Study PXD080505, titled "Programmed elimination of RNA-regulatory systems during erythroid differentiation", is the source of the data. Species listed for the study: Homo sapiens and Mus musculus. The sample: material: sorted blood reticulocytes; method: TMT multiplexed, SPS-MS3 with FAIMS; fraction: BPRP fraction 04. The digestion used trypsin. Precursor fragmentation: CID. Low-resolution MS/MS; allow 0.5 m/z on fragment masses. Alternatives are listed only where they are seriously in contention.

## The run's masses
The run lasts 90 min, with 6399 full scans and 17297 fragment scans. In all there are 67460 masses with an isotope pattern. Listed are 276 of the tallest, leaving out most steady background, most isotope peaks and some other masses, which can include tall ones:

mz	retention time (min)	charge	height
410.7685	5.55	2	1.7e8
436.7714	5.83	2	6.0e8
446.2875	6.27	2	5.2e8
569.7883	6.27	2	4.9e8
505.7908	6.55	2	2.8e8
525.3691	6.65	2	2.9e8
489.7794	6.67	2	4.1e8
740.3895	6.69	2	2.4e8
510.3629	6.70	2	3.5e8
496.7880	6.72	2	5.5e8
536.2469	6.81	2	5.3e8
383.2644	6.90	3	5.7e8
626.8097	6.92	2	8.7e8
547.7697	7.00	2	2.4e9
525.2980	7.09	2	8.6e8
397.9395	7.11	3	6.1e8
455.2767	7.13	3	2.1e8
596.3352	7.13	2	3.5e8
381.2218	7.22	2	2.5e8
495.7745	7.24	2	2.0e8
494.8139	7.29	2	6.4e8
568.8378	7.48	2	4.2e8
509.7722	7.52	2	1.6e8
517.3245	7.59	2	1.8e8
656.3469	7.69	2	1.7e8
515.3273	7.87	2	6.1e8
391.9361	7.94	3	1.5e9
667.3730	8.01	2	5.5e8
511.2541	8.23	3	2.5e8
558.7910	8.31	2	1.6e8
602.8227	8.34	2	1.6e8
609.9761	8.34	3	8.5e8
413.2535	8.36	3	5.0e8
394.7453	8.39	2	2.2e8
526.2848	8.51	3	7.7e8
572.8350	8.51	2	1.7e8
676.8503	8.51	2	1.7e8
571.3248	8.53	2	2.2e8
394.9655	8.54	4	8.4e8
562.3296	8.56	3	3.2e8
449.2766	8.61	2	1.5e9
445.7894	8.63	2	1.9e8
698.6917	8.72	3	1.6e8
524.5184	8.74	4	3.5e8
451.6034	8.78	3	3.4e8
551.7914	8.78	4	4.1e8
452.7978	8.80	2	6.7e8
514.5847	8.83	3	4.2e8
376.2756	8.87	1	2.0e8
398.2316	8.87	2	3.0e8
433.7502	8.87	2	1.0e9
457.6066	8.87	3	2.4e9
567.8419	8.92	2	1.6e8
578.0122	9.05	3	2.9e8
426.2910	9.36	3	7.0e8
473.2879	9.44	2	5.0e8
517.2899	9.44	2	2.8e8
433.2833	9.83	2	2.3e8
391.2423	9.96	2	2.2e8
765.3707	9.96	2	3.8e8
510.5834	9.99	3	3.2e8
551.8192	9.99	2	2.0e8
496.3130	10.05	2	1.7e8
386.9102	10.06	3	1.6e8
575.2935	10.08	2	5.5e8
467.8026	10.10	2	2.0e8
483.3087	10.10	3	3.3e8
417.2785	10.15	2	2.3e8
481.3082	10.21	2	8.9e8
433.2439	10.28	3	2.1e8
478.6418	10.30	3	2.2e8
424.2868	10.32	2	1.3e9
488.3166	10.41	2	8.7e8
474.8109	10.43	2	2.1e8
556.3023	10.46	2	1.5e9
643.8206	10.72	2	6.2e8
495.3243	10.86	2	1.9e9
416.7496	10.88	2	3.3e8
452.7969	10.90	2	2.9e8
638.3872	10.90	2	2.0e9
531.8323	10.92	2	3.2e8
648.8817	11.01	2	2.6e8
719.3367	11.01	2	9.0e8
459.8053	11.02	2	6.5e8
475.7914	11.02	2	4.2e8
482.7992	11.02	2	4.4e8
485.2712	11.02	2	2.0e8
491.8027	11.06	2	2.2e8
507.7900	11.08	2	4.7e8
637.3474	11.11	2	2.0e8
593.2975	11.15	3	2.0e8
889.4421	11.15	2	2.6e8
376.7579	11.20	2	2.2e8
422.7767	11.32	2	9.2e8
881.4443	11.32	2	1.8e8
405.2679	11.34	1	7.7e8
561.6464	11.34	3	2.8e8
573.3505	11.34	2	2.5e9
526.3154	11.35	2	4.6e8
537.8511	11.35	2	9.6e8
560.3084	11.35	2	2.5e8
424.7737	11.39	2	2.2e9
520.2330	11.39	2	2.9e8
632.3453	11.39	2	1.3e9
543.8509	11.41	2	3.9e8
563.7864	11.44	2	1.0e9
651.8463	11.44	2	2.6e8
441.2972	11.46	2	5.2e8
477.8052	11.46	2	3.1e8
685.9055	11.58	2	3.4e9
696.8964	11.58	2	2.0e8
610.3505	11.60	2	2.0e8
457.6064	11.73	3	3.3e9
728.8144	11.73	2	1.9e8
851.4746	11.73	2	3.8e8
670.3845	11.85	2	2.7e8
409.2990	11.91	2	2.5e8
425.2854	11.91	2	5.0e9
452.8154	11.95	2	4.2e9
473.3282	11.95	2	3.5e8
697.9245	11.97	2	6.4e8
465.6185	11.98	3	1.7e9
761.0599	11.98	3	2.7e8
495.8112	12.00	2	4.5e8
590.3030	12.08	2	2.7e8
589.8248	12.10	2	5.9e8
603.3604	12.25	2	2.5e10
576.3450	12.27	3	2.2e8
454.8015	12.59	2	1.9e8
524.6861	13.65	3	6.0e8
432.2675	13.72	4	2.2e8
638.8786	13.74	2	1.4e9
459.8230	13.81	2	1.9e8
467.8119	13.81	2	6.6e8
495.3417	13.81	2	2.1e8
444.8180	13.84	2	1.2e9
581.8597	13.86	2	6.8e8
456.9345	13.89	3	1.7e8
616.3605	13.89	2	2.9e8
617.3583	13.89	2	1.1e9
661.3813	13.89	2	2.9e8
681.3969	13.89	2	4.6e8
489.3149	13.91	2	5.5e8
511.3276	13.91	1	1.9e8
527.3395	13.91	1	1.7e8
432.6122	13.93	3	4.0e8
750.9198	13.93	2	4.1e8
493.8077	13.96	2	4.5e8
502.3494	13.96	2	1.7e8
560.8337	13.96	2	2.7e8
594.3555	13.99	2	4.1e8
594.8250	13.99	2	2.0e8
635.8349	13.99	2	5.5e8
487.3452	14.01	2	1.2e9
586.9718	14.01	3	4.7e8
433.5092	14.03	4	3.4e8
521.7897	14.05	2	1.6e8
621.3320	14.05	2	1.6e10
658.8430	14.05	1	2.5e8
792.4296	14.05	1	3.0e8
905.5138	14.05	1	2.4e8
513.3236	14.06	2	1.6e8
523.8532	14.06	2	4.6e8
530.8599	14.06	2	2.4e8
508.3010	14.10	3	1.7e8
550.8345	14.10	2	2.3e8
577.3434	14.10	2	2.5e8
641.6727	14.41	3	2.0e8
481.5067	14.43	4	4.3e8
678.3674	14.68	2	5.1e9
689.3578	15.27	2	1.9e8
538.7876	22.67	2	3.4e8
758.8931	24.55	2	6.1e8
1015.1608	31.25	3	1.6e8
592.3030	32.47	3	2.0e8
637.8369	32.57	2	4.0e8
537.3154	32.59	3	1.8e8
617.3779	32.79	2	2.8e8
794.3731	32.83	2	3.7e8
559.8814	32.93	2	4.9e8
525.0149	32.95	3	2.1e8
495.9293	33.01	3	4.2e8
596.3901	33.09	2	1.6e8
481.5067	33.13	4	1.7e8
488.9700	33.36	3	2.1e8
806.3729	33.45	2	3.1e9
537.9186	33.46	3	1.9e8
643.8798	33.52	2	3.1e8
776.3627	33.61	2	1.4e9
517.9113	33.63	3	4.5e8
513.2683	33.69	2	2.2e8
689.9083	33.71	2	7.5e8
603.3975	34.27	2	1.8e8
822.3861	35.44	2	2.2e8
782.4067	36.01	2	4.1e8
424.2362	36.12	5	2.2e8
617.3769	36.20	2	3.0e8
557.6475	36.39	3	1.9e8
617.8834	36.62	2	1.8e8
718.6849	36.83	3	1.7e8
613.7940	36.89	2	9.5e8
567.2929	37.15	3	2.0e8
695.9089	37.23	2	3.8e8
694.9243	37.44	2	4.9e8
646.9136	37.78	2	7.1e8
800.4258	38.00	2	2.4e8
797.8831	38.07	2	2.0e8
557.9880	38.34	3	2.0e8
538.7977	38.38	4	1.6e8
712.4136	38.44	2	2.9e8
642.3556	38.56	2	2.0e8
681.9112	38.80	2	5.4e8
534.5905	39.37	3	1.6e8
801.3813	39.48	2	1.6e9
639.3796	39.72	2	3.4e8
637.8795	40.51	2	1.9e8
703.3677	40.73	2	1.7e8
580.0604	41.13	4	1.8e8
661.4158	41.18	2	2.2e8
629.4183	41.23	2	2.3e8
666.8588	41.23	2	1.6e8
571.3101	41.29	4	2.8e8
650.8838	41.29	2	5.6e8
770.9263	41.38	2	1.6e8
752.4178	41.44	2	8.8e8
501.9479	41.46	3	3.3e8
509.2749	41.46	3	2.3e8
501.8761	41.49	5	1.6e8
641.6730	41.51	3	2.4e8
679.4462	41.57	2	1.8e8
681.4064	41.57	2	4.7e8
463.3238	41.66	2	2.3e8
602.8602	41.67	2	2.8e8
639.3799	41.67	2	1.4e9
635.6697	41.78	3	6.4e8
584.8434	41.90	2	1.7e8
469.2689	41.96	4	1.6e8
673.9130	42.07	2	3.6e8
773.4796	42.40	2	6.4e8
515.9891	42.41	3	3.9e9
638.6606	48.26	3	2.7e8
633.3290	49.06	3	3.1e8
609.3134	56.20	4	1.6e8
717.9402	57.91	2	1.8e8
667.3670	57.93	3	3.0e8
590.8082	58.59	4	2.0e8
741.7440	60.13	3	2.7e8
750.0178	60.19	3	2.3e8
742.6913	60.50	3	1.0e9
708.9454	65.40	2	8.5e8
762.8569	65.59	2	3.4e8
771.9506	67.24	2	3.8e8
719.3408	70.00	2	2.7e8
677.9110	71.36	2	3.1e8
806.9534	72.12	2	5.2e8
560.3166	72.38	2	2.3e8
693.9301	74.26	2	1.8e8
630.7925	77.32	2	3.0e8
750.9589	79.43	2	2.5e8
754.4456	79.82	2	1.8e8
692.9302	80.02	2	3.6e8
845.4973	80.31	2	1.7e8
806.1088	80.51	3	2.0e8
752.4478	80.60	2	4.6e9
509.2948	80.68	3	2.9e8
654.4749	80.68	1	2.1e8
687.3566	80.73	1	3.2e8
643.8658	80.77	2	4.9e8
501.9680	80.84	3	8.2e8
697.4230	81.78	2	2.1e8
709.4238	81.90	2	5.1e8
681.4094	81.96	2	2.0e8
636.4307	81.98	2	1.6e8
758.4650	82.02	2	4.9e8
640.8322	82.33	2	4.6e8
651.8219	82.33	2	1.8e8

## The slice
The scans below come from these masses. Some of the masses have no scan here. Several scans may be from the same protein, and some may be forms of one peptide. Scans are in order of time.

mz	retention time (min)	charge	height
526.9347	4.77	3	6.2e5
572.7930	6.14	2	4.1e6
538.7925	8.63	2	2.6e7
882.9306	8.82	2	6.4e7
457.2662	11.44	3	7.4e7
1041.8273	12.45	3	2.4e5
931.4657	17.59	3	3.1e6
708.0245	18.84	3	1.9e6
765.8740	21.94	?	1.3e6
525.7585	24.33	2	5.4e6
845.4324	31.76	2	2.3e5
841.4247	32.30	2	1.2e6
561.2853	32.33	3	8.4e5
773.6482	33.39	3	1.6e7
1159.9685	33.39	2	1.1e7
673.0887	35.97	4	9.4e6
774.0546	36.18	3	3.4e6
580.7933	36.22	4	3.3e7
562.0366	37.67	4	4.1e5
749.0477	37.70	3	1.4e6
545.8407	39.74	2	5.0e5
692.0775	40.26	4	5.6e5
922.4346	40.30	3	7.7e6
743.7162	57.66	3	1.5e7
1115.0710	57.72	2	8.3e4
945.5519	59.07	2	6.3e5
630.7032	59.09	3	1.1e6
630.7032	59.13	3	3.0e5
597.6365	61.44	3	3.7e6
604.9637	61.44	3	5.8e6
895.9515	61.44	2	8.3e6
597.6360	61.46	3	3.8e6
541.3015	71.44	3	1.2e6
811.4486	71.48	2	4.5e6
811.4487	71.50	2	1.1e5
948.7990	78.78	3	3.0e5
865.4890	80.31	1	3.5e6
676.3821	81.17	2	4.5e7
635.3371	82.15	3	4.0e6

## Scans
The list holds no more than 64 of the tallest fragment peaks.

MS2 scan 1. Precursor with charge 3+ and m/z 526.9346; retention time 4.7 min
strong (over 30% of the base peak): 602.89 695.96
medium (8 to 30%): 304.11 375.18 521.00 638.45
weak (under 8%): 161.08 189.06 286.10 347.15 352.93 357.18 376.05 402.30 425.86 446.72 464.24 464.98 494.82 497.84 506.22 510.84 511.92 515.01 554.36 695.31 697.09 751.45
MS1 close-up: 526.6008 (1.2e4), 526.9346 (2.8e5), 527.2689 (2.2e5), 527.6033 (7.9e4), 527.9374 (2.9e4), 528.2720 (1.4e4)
Match: STDAPSQSTGDRK[TMT6plex] (99%)
Labelled peaks: b2 (189.06), b3-H2O (286.10), b3 (304.11), a4 (347.15), b4-H2O (357.18), b4 (375.18), b4 13C (376.05), y9(3+) (402.30), y7(2+) (510.84), precursor-H2O(3+) (521.00), y8(2+) (554.36), y9(2+) (602.89), y10(2+) (638.45), y11(2+) (695.96)

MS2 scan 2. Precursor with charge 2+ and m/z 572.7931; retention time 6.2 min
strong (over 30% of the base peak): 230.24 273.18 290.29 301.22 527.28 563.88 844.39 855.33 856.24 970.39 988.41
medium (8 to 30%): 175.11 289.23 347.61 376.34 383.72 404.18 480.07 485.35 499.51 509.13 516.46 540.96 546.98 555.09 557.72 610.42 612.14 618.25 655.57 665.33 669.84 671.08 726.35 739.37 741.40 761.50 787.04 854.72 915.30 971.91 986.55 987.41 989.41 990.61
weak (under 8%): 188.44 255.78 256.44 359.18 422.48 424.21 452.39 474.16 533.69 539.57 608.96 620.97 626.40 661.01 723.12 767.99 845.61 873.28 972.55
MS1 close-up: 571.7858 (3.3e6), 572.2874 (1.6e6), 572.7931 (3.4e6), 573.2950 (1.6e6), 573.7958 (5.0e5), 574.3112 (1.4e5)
Match: [TMT6plex]-APEQAEDR (95%)
Labelled peaks: y1 (175.11), a1 (273.18), y2 (290.29), b1 (301.22), b3 (527.28), precursor-H2O(2+) (563.88), y5 (618.25), b5 (726.35), y7 (844.39), b6 (855.33), b6 13C (856.24), b7 (970.39)

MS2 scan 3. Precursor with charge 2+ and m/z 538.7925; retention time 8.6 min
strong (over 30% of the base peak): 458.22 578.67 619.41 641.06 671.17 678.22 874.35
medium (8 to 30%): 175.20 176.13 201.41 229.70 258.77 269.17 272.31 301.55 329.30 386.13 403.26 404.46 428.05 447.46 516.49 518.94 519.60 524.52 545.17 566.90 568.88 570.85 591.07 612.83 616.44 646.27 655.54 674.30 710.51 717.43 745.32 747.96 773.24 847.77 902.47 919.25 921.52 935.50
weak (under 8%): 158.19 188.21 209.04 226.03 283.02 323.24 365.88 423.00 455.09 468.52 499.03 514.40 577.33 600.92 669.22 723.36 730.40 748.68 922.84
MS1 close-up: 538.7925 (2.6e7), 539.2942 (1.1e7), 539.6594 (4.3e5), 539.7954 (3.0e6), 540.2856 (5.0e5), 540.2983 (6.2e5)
Match: [TMT6plex]-VESEVER (98%)
Labelled peaks: y1-NH3 (158.19), y1 (175.20), b1 (329.30), y3-NH3 (386.13), y3 (403.26), b2 (458.22), y4-H2O (514.40), b3 (545.17), y5 (619.41), b4 (674.30), y6-H2O (730.40), b5 (773.24), b6 (902.47)

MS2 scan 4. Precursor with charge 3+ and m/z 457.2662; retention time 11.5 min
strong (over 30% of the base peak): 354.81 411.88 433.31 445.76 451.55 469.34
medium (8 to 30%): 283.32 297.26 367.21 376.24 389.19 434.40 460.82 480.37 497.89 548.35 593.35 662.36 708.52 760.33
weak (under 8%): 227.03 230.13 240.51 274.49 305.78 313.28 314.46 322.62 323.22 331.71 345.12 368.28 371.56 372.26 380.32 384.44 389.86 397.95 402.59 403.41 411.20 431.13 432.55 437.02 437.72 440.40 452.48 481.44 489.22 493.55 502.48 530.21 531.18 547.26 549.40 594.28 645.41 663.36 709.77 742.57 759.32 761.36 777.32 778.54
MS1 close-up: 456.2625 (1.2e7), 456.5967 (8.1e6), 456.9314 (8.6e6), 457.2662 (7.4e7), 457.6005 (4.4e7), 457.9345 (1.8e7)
Match: [TMT6plex]-HLLDNDGK[TMT6plex] (99%)
Labelled peaks: b3(2+) (297.26), y4(2+) (331.71), b4(2+) (354.81), b1 (367.21), b1 13C (368.28), y1 (376.24), y5(2+) (389.19), b5(2+) (411.88), y2 (433.31), y2 13C (434.40), y6(2+) (445.76), precursor-H2O(3+) (451.55), b6(2+) (469.34), b2 (480.37), b2 13C (481.44), b7(2+) (497.89), y3 (548.35), y3 13C (549.40), b3 (593.35), b3 13C (594.28), y4 (662.36), y4 13C (663.36), b4 (708.52), y5-NH3 (760.33), y5-NH3 13C (761.36), y5 (777.32)

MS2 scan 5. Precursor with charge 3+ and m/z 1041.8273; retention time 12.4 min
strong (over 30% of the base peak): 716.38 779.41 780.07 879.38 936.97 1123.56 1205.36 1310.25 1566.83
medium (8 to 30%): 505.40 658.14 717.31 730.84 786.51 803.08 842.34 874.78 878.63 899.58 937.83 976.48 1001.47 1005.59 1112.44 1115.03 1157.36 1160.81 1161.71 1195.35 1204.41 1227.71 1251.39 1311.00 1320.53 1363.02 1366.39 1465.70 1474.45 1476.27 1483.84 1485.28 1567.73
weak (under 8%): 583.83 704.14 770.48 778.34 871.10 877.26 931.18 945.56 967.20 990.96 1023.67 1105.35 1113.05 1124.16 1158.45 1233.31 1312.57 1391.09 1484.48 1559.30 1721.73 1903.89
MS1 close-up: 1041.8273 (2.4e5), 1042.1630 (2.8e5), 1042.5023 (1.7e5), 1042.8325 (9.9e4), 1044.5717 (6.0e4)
Match: [TMT6plex]-NGSLDSPGK[TMT6plex]QDAEDEEDEEDEK[TMT6plex] (99%)
Labelled peaks: y2 (505.40), b9(2+) (658.14), b5 (716.38), b5 13C (717.31), b11-H2O(2+) (770.48), b11(2+) (779.41), b6-NH3 (786.51), y5 (878.63), b13(2+) (879.38), b14(2+) (936.97), y6-NH3 (976.48), b15(2+) (1001.47), y15(2+) (1112.44), b17(2+) (1123.56), y17(2+) (1204.41), y8 (1251.39), b20(2+) (1310.25), y9 or b21-NH3(2+) (1366.39), y21(2+) (1391.09), y11 (1566.83), y11 13C (1567.73)

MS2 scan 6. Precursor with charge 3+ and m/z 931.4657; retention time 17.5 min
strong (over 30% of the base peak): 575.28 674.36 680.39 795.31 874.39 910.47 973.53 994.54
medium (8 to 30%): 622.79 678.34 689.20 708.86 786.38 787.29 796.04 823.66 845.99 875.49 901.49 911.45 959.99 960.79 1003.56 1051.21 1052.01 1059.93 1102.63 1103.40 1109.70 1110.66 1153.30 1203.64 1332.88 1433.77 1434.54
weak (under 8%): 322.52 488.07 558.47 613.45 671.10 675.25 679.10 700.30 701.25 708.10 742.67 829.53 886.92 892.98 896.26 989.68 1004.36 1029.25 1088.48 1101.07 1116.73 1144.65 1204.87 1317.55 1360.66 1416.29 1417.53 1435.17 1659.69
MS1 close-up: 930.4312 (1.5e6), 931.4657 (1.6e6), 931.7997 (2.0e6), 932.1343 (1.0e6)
Match: [TMT6plex]-RQEVSGTEQDTETEVSLVSGQQR (99%)
Labelled peaks: y5 (575.28), b9(2+) (622.79), y6 (674.36), y6 13C (675.25), b10(2+) (680.39), y13-NH3(2+) or y13-H2O(2+) (708.86), b12-H2O(2+) (786.38), b12(2+) (795.31), b5 (829.53), b13(2+) (845.99), y8 (874.39), y8 13C (875.49), b14-H2O(2+) (901.49), b14(2+) (910.47), b15(2+) (959.99), y9 (973.53), b16-H2O(2+) (994.54), b16(2+) (1003.56), b17-H2O(2+) (1051.21), b17(2+) (1059.93), y10 (1102.63), b18(2+) (1109.70), b8 (1116.73), b19(2+) (1153.30), y11 (1203.64), y13 (1433.77), y15-NH3 (1659.69)

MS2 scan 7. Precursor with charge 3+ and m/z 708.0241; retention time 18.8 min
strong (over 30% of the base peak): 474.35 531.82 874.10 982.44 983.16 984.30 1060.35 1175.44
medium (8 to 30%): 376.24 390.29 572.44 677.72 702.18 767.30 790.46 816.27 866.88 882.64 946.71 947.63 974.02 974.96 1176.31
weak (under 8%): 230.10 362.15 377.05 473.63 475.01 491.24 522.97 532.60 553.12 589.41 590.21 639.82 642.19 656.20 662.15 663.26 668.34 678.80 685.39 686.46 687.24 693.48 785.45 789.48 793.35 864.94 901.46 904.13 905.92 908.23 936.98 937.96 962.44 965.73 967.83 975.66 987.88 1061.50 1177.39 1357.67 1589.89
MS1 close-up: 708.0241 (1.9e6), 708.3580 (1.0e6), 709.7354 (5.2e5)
Match: [TMT6plex]-C[Carbamidomethyl]YC[Carbamidomethyl]MTDDK[TMT6plex]VDK[TMT6plex] (95%)
Labelled peaks: a1 (362.15), y1 (376.24), y1 13C (377.05), b1 (390.29), y4(2+) (474.35), y2 (491.24), y5-H2O(2+) (522.97), y5(2+) (531.82), b2 (553.12), y3-H2O or y10-H2O(3+) (572.44), y6(2+) (589.41), y7(2+) (639.82), a3 (685.39), precursor-H2O(3+) (702.18), b8(2+) (767.30), y9(2+) (785.45), b9(2+) or a4 (816.27), b10-H2O(2+) (864.94), y10(2+) (866.88), b10(2+) (874.10), y4 (947.63), b6 (1060.35), b6 13C (1061.50), b7 (1175.44), b7 13C (1176.31)

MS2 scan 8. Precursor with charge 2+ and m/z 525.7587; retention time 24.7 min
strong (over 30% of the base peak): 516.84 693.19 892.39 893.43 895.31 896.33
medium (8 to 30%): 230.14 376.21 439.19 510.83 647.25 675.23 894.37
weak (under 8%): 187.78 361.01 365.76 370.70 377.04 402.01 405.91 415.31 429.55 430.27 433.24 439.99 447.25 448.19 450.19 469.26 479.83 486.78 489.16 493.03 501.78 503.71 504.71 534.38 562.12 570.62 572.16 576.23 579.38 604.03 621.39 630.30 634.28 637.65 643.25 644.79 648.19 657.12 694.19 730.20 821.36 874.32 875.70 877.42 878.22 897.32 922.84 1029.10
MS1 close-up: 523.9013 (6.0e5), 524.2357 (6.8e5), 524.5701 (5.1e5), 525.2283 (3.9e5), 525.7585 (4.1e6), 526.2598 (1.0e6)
Match: [Acetyl]-DAQC[Carbamidomethyl]SAK[TMT6plex] (40%)
Labelled peaks: y1 (376.21), y1 13C (377.04), y2-NH3 (430.27), y2 (447.25), a4 (489.16), precursor-H2O(2+) (516.84), y3 (534.38), a5 (576.23), b5 (604.03), a6 (647.25), b6 (675.23), y6 (893.43), y6 13C (894.37)

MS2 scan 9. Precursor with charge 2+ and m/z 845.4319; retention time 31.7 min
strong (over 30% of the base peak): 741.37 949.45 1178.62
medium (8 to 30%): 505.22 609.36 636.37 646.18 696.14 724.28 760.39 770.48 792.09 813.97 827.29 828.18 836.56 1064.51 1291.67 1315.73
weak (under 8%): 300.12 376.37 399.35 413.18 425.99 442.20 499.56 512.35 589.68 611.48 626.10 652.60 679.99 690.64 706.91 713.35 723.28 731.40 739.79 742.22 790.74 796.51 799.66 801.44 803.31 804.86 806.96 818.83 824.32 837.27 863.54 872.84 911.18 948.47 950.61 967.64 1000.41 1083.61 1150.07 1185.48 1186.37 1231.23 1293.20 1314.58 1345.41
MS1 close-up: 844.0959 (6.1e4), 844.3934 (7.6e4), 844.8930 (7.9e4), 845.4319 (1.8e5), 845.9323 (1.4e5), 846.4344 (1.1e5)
Match: VAEVLNDPESMEK[TMT6plex] (99%)
Labelled peaks: b3 (300.12), y1 (376.37), b4 (399.35), y2 (505.22), b5 (512.35), b6-NH3 (609.36), y3 (636.37), y9(2+) (646.18), y10(2+) (696.14), a7 (713.35), b7-NH3 (724.28), b7 (741.37), b7 13C (742.22), y11(2+) (760.39), precursor-H2O(2+) (836.56), y6 (949.45), y6 13C (950.61), y7 (1064.51), y8 (1178.62), b11 (1185.48), y9 (1291.67), b12 (1314.58)

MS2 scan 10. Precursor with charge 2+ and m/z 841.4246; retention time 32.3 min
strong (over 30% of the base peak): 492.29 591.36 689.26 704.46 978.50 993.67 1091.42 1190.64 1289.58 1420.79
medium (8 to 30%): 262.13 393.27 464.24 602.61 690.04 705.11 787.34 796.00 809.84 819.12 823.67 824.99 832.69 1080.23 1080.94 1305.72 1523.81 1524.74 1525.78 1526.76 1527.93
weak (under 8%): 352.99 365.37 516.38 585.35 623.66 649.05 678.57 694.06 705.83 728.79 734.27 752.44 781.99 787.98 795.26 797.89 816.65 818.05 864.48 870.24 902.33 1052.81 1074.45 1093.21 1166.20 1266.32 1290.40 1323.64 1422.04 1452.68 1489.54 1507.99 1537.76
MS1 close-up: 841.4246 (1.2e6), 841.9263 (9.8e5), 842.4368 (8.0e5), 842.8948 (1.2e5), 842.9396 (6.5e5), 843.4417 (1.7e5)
Match: [TMT6plex]-YVVLC[Carbamidomethyl]ESPQDSR (99%)
Labelled peaks: y2 (262.13), a1 (365.37), b1 (393.27), a2 (464.24), b2 (492.29), y5-NH3 (585.35), b3 (591.36), y6 (689.26), b4 (704.46), precursor-H2O(2+) (832.69), b5 (864.48), y8 (978.50), b6 (993.67), y9-NH3 (1074.45), y9 (1091.42), y10 (1190.64), y11 (1289.58), y11 13C (1290.40), b9 (1305.72), b10 (1420.79)

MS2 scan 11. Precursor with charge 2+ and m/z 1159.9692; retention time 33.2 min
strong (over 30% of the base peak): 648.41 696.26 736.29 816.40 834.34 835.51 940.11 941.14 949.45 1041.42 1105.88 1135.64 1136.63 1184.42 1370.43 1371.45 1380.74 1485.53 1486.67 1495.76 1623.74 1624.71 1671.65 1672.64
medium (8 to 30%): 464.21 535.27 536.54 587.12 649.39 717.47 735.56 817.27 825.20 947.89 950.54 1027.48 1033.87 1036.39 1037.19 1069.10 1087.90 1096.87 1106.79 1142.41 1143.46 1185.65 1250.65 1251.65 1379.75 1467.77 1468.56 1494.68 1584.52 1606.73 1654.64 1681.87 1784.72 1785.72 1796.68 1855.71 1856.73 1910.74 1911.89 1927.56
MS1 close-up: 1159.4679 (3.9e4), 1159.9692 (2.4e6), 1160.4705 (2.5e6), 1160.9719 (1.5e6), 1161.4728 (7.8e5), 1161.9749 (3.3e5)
Match: [TMT6plex]-YAALSVDGEDEDEGDDC[Carbamidomethyl]TE (99%)
Labelled peaks: b2 (464.21), b3 (535.27), b4 (648.41), b4 13C (649.39), y6 (696.26), b5-H2O (717.47), b5 (735.56), y7 (825.20), y8 (940.11), b7 (949.45), b7 13C (950.54), b9 (1135.64), b9 13C (1136.63), y10 (1184.42), b10 (1250.65), b10 13C (1251.65), y12 (1370.43), y12 13C (1371.45), b11 (1379.75), y13 (1485.53), y13 13C (1486.67), b12 (1494.68), y14 (1584.52), b13 (1623.74), y15 (1671.65), y16 (1784.72), y17 (1855.71), b16 (1910.74), b16 13C (1911.89)

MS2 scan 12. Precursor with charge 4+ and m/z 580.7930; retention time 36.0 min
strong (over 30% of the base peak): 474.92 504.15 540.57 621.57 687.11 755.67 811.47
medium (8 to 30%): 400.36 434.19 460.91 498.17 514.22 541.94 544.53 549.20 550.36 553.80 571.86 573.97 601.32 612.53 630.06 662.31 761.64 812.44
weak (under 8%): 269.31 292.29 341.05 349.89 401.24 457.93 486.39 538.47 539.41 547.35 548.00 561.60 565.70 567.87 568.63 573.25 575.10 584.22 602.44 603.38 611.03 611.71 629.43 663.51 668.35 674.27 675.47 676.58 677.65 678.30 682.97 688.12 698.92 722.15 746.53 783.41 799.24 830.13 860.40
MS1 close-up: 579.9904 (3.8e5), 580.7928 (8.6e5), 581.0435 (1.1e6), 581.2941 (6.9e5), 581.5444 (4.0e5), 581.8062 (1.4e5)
Match: [TMT6plex]-NGLSPIHMAAQGDHLDC[Carbamidomethyl]VR (99%)
Labelled peaks: y6(2+) (400.36), y3 (434.19), b7(2+) (474.92), y13(3+) (504.15), b3 (514.22), b8(2+) (540.57), y14(3+) or y9-NH3(2+) (541.94), y4 (549.20), b14(3+) (553.80), y15(3+) (573.97), b4 (601.32), b4 13C (602.44), y11(2+) (621.57), y5 (662.31), y5 13C (663.51), b11(2+) (675.47), y12(2+) (687.11), y13(2+) (755.67), b13(2+) (761.64), b6 (811.47), b6 13C (812.44), y15(2+) (860.40)

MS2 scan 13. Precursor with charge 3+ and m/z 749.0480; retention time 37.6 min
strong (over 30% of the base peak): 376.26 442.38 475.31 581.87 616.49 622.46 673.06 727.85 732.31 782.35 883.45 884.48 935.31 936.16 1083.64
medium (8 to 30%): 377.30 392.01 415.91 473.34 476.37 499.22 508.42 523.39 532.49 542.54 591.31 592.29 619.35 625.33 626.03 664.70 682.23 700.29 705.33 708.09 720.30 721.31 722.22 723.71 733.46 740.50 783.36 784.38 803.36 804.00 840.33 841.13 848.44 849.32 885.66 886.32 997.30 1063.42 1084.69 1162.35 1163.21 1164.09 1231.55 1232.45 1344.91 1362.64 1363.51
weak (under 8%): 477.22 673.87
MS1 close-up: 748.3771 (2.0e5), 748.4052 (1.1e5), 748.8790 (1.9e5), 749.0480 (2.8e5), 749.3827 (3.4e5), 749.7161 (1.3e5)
Match: [TMT6plex]-EEMTQSQVSITC[Carbamidomethyl]M[Oxidation]VK[TMT6plex] (99%)
Labelled peaks: y1 (376.26), y1 13C (377.30), y5(2+) (442.38), y2 (475.31), y2 13C (476.37), b7-H2O(2+) (523.39), b7(2+) (532.49), y7(2+) (542.54), b8(2+) (581.87), a3 (591.31), y8(2+) (592.29), b9-H2O(2+) (616.49), b3 (619.35), y3 (622.46), b9(2+) (625.33), b10-H2O(2+) (673.06), b4 (720.30), b11(2+) (732.31), y4 (782.35), y4 13C (783.36), b12-H2O(2+) (803.36), b5 (848.44), y5 (883.45), y5 13C (884.48), b13(2+) (886.32), b6 or b14(2+) (935.31), b7 (1063.42), y7 (1083.64), y7 13C (1084.69), b9-H2O (1231.55), b10 (1362.64), b10 13C (1363.51)

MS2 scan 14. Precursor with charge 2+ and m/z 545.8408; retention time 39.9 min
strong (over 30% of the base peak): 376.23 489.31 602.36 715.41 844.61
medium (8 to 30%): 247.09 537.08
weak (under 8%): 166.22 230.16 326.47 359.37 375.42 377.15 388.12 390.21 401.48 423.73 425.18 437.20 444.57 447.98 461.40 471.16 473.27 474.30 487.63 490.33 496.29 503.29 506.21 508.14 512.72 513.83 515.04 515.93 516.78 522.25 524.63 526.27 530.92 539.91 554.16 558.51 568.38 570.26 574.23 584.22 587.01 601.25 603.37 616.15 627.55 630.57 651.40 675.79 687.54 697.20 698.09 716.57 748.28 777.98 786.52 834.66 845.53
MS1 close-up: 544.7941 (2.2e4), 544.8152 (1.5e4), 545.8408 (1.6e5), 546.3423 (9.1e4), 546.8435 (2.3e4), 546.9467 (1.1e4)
Match: VM[Oxidation]ELLLK[TMT6plex] (99%)
Labelled peaks: b2 (247.09), y1 (376.23), y1 13C (377.15), y2 (489.31), y2 13C (490.33), y6(2+) (496.29), precursor-H2O(2+) (537.08), b5-H2O (584.22), y3 or b5 (602.36), b6 or y4 (715.41), y5 (844.61), y5 13C (845.53)

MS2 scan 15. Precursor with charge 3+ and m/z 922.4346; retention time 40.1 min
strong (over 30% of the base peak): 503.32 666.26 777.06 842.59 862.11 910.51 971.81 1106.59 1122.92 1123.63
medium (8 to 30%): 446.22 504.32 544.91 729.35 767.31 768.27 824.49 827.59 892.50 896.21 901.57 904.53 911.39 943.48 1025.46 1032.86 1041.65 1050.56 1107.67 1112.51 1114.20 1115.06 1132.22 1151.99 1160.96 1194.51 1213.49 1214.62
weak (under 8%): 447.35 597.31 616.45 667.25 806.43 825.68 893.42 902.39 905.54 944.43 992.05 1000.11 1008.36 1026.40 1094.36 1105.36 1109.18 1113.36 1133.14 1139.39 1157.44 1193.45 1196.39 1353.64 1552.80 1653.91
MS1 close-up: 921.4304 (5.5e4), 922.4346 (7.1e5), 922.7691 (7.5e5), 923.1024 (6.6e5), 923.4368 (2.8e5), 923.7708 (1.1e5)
Match: [TMT6plex]-SSPDLLTYSC[Carbamidomethyl]QATSNSGTYGPSSR (99%)
Labelled peaks: y4 (446.22), y4 13C (447.35), y5 (503.32), y5 13C (504.32), b9(2+) (597.31), b4 (616.45), y6 (666.26), y6 13C (667.25), b5 (729.35), y7 (767.31), b12(2+) (777.06), y8-H2O (806.43), b6-H2O or y8 (824.49), b13(2+) (827.59), b6 (842.59), b14-H2O(2+) (862.11), y9 (911.39), b7 (943.48), b7 13C (944.43), b16(2+) (971.81), b17(2+) (1000.11), y10-NH3 (1008.36), y10 (1025.46), y10 13C (1026.40), b18-H2O(2+) (1041.65), b18(2+) (1050.56), b8 (1106.59), b8 13C (1107.67), y11 (1112.51), y11 13C (1113.36), b19-H2O(2+) (1122.92), b19(2+) (1132.22), b20-H2O(2+) or b20-NH3(2+) (1151.99), b20(2+) (1160.96), y12 (1213.49), y12 13C (1214.62), b10 (1353.64), b12 (1552.80), b13 (1653.91)

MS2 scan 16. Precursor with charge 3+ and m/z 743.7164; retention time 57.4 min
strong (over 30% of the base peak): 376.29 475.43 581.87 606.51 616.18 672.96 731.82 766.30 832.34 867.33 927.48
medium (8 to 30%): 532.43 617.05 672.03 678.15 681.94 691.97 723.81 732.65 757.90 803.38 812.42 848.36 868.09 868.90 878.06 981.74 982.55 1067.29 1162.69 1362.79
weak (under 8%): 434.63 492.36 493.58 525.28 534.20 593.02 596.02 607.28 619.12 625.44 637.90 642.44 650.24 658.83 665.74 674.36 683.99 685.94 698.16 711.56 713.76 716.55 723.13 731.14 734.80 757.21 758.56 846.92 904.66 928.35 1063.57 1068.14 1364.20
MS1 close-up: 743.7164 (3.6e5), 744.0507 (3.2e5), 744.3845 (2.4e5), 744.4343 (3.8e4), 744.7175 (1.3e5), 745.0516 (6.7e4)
Against scan 13, the neutral mass is about 15.99 Da lighter. The peaks in common include that scan's b5, b7, b7(2+), b8(2+), b9(2+), b10, y1 and y2. Moved by the same mass, divided by the ion's charge: that scan's b13(2+) to 878.06, y3 to 606.51, y4 to 766.30, y5 to 867.33.
Match: [TMT6plex]-EEMTQSQVSITC[Carbamidomethyl]MVK[TMT6plex] (99%)
Labelled peaks: y1 (376.29), y2 (475.43), b7(2+) (532.43), b8(2+) (581.87), y3 (606.51), b9-H2O(2+) (616.18), b3 (619.12), b9(2+) (625.44), b10-H2O(2+) (672.96), b10(2+) (681.94), y4 (766.30), b12-H2O(2+) (803.38), b12(2+) (812.42), b5 (848.36), y5 (867.33), b13-H2O(2+) (868.90), b13(2+) (878.06), b14(2+) (927.48), b7 (1063.57), b8 (1162.69), b10 (1362.79)

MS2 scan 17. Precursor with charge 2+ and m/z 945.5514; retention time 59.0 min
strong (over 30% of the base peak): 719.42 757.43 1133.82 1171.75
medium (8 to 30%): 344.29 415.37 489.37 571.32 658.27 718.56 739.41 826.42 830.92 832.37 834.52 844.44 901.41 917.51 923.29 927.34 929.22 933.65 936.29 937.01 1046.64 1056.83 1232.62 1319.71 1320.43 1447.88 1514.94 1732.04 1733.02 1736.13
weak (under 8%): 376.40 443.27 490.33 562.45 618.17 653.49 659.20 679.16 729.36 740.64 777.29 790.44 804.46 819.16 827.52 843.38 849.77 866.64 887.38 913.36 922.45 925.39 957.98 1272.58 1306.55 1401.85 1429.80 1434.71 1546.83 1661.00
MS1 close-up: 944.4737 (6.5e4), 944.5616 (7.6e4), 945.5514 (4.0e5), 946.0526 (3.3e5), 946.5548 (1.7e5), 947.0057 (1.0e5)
Match: [TMT6plex]-NVQSVSIVDTELK[TMT6plex] (99%)
Labelled peaks: b1 (344.29), y1 (376.40), a2 (415.37), b2 (443.27), y2 (489.37), y2 13C (490.33), b3 (571.32), y3 (618.17), b4 (658.27), b4 13C (659.20), y4 (719.42), a5 (729.36), b5-H2O (739.41), b5 (757.43), b6-H2O (826.42), y5 (834.52), b6 (844.44), y6 (933.65), y7 (1046.64), b8 (1056.83), y8 (1133.82), b9 (1171.75), y9 (1232.62), b10 (1272.58), y10 (1319.71), b11 (1401.85), y11-H2O (1429.80), y11 (1447.88), b12 (1514.94), y12 (1546.83)

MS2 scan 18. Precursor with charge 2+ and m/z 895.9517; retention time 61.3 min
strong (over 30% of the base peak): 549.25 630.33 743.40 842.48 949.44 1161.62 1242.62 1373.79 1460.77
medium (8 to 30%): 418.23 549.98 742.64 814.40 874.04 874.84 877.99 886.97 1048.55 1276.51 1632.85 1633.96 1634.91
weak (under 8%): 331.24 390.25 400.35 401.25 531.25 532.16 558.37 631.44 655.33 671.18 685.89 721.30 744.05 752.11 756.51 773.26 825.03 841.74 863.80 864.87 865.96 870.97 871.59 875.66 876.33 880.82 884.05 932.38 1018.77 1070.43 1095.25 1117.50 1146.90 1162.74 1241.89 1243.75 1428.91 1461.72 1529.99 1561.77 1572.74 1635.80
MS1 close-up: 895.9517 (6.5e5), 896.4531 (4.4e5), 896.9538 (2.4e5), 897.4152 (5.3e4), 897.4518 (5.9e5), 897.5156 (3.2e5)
Match: [TMT6plex]-TSPDLVPMGDWTSR (99%)
Labelled peaks: b1 (331.24), a2 (390.25), b2-H2O (400.35), b2 (418.23), y4-H2O (531.25), y4-NH3 (532.16), y4 (549.25), b4 (630.33), b4 13C (631.44), y6 (721.30), b5 (743.40), a6 (814.40), b6 (842.48), precursor-H2O(2+) (886.97), y8-NH3 (932.38), y8 (949.44), y9 (1048.55), y10 (1161.62), y10 13C (1162.74), b10 (1242.62), b10 13C (1243.75), y11 (1276.51), y12 (1373.79), y13 (1460.77), y13 13C (1461.72)

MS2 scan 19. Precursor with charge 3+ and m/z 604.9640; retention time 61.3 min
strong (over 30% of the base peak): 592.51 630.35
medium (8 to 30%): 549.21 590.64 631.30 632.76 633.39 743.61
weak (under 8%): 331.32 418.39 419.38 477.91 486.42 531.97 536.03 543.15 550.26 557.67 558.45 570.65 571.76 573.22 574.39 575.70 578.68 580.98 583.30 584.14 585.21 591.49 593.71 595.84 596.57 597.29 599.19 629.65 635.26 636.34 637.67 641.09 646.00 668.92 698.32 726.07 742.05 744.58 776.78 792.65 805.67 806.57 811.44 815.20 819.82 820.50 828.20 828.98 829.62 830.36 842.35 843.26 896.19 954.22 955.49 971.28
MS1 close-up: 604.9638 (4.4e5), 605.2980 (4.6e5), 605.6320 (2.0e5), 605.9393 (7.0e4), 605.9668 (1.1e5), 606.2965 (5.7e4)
Match: [TMT6plex]-TSPDLVPMGDWTSR, carrying a sodium ion in place of a proton (+21.982 Da) at an undetermined site (40%)
Labelled peaks: b2 (418.39), b2 13C (419.38), y8(2+) (486.42), y4 (549.21), y4 13C (550.26), y10(2+) (592.51), b4 (630.35), b4 13C (631.30), b10(2+) (632.76), y13(2+) (742.05), b5 or y6 (743.61)

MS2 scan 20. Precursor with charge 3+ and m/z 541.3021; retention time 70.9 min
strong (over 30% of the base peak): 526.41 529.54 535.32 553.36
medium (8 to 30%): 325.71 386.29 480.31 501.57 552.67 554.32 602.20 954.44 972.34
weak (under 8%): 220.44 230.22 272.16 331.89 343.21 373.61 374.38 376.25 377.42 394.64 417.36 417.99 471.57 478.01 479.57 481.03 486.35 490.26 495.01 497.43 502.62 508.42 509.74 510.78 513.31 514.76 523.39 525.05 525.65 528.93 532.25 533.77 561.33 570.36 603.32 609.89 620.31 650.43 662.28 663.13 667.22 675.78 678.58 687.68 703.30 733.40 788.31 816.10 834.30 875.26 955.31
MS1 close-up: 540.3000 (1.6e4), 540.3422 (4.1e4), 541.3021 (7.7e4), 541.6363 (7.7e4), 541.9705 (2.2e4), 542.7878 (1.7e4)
Match: [TMT6plex]-IPLPPSWTDNPR (99%)
Labelled peaks: y2 (272.16), b4(2+) (325.71), b1 (343.21), y3 (386.29), b7-H2O(2+) or y4 (501.57), y9-H2O(2+) (526.41), b3 (553.36), b3 13C (554.32), y5 (602.20), y5 13C (603.32), b4 (650.43), y6 (788.31), y7 (875.26), y8-H2O (954.44), y8-H2O 13C (955.31), y8 (972.34)

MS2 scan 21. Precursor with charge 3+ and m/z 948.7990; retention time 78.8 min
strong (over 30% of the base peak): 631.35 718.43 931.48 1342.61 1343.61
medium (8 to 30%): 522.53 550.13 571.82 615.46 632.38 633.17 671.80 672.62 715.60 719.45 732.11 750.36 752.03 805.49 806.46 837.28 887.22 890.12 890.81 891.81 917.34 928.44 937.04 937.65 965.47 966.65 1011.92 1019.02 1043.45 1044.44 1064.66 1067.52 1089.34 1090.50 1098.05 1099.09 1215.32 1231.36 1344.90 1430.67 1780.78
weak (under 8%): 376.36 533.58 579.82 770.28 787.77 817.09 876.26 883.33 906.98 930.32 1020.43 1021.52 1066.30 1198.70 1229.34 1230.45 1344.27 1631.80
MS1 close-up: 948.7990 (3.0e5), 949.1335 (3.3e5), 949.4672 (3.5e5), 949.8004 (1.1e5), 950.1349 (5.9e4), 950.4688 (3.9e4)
Match: [TMT6plex]-PMGTDQAIDALSSDFTC[Carbamidomethyl]SSPTGK[TMT6plex] (99%)
Labelled peaks: y1 (376.36), b9(2+) (579.82), b10(2+) (615.46), y4 (631.35), y4 13C (632.38), b11(2+) (671.80), b12(2+) (715.60), y5 (718.43), y5 13C (719.45), b13-H2O(2+) or b13-NH3(2+) (750.36), y12(2+) (752.03), y6 (805.49), y6 13C (806.46), b15(2+) (890.12), b7 (930.32), b16-H2O(2+) (931.48), y7 (965.47), y7 13C (966.65), b17(2+) (1020.43), b8 (1043.45), b11 (1342.61), b14 (1631.80)

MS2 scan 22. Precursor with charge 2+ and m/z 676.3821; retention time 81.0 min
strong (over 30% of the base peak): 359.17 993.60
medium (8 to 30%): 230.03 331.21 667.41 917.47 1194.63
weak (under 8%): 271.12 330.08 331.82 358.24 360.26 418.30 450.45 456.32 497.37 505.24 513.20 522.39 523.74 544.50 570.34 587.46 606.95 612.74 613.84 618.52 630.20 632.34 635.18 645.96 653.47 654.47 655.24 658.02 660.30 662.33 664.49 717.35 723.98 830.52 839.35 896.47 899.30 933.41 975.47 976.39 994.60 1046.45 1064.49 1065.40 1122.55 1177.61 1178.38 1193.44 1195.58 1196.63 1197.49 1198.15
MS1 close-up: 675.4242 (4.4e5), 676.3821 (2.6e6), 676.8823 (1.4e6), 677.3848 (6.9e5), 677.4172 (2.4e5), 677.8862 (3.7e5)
Match: [TMT6plex]-EPGGFLSFLR (99%)
Labelled peaks: a1 (331.21), b1 (359.17), b1 13C (360.26), b4 (570.34), precursor-H2O(2+) (667.41), b5 (717.35), b6 (830.52), b7 (917.47), y9-H2O (975.47), y9 (993.60), y9 13C (994.60), b8-H2O (1046.45), b8 (1064.49), b8 13C (1065.40), b9 (1177.61)

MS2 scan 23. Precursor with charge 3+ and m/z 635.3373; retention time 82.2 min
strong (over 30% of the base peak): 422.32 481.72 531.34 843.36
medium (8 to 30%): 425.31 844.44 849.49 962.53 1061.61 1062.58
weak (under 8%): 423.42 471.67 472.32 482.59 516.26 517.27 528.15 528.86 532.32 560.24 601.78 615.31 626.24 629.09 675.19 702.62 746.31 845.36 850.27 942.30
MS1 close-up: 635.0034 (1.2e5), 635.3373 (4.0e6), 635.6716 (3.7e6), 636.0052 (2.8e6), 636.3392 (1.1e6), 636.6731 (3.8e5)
Match: [TMT6plex]-IMEVFLVPADPQC[Carbamidomethyl]R (99%)
Labelled peaks: y7(2+) (422.32), b5(2+) (425.31), y8(2+) (471.67), b6(2+) (481.72), b7(2+) (531.34), y4 (560.24), b9(2+) (615.31), y5 (675.19), y6 (746.31), y7 (843.36), y7 13C (844.44), b5 (849.49), y8 (942.30), b6 (962.53), b7 (1061.61), b7 13C (1062.58)

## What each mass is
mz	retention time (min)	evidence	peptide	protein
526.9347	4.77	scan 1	STDAPSQSTGDRK[TMT6plex]	Tnrc6b
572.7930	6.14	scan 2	[TMT6plex]-APEQAEDR	Ttc7a
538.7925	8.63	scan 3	[TMT6plex]-VESEVER	Ttc7a
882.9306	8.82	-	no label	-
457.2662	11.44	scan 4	[TMT6plex]-HLLDNDGK[TMT6plex]	Cast
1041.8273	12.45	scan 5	[TMT6plex]-NGSLDSPGK[TMT6plex]QDAEDEEDEEDEK[TMT6plex]	Nudc
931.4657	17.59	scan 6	[TMT6plex]-RQEVSGTEQDTETEVSLVSGQQR	Ank1
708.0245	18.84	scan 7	[TMT6plex]-C[Carbamidomethyl]YC[Carbamidomethyl]MTDDK[TMT6plex]VDK[TMT6plex]	Ank1
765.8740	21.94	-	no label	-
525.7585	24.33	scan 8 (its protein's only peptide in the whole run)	[Acetyl]-DAQC[Carbamidomethyl]SAK[TMT6plex] (only a guess)	PCYT1A, if the peptide is right (rests on one peptide)
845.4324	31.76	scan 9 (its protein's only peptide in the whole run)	VAEVLNDPESMEK[TMT6plex]	Klc1 (rests on one peptide)
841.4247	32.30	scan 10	[TMT6plex]-YVVLC[Carbamidomethyl]ESPQDSR	Tbc1d15
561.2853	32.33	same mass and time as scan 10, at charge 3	[TMT6plex]-YVVLC[Carbamidomethyl]ESPQDSR	Tbc1d15
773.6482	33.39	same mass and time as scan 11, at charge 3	[TMT6plex]-YAALSVDGEDEDEGDDC[Carbamidomethyl]TE	Eif4b
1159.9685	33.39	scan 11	[TMT6plex]-YAALSVDGEDEDEGDDC[Carbamidomethyl]TE	Eif4b
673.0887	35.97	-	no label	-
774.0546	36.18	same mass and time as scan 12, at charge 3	[TMT6plex]-NGLSPIHMAAQGDHLDC[Carbamidomethyl]VR	Ank1
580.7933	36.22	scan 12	[TMT6plex]-NGLSPIHMAAQGDHLDC[Carbamidomethyl]VR	Ank1
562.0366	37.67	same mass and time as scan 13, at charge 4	[TMT6plex]-EEMTQSQVSITC[Carbamidomethyl]M[Oxidation]VK[TMT6plex]	-
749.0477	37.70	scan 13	[TMT6plex]-EEMTQSQVSITC[Carbamidomethyl]M[Oxidation]VK[TMT6plex]	-
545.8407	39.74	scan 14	VM[Oxidation]ELLLK[TMT6plex]	Ank1 (or a close relative)
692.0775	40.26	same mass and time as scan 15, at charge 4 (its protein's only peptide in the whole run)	[TMT6plex]-SSPDLLTYSC[Carbamidomethyl]QATSNSGTYGPSSR	Protein IL-40 (Q9CX63) (rests on one peptide)
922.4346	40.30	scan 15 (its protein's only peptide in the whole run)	[TMT6plex]-SSPDLLTYSC[Carbamidomethyl]QATSNSGTYGPSSR	Protein IL-40 (Q9CX63) (rests on one peptide)
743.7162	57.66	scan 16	[TMT6plex]-EEMTQSQVSITC[Carbamidomethyl]MVK[TMT6plex]	-
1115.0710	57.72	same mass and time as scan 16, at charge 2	[TMT6plex]-EEMTQSQVSITC[Carbamidomethyl]MVK[TMT6plex]	-
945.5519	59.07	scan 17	[TMT6plex]-NVQSVSIVDTELK[TMT6plex]	Trip13
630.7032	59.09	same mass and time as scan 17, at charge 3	[TMT6plex]-NVQSVSIVDTELK[TMT6plex]	Trip13
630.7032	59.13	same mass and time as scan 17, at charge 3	[TMT6plex]-NVQSVSIVDTELK[TMT6plex]	Trip13
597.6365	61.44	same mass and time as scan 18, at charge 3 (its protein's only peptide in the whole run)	[TMT6plex]-TSPDLVPMGDWTSR	Ap2a2 (rests on one peptide)
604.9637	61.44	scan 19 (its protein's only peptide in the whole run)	[TMT6plex]-TSPDLVPMGDWTSR, carrying a sodium ion in place of a proton (+21.982 Da) at an undetermined site (only a guess)	Ap2a2, if the peptide is right (rests on one peptide)
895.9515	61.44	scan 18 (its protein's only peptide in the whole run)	[TMT6plex]-TSPDLVPMGDWTSR	Ap2a2 (rests on one peptide)
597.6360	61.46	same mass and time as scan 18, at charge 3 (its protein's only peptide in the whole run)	[TMT6plex]-TSPDLVPMGDWTSR	Ap2a2 (rests on one peptide)
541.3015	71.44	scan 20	[TMT6plex]-IPLPPSWTDNPR	Ank1
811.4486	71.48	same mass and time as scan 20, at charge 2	[TMT6plex]-IPLPPSWTDNPR	Ank1
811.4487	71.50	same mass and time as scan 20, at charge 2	[TMT6plex]-IPLPPSWTDNPR	Ank1
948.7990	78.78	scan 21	[TMT6plex]-PMGTDQAIDALSSDFTC[Carbamidomethyl]SSPTGK[TMT6plex]	Cast
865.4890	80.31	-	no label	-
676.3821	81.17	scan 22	[TMT6plex]-EPGGFLSFLR	Ank1
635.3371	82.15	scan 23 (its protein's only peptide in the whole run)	[TMT6plex]-IMEVFLVPADPQC[Carbamidomethyl]R	Usp4 (rests on one peptide)

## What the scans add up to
- Scans 2 and 3: 2 peptides of Tetratricopeptide repeat protein 7A (Ttc7a, Q8BGB2). These scans cover residues 13-19 and 366-373 of its 858 residues.
- Scans 4 and 21: 2 peptides of Calpastatin (Cast, P51125). These scans cover residues 306-328 and 698-705 of its 788 residues.
- Scans 6, 7, 12, 14, 20 and 22: 6 peptides of Ankyrin-1 (Ank1, Q02357). These scans cover residues 300-318, 382-388, 1145-1156, 1254-1264, 1331-1340 and 1645-1667 of its 1862 residues. 1 of the peptides could also come from a close relative.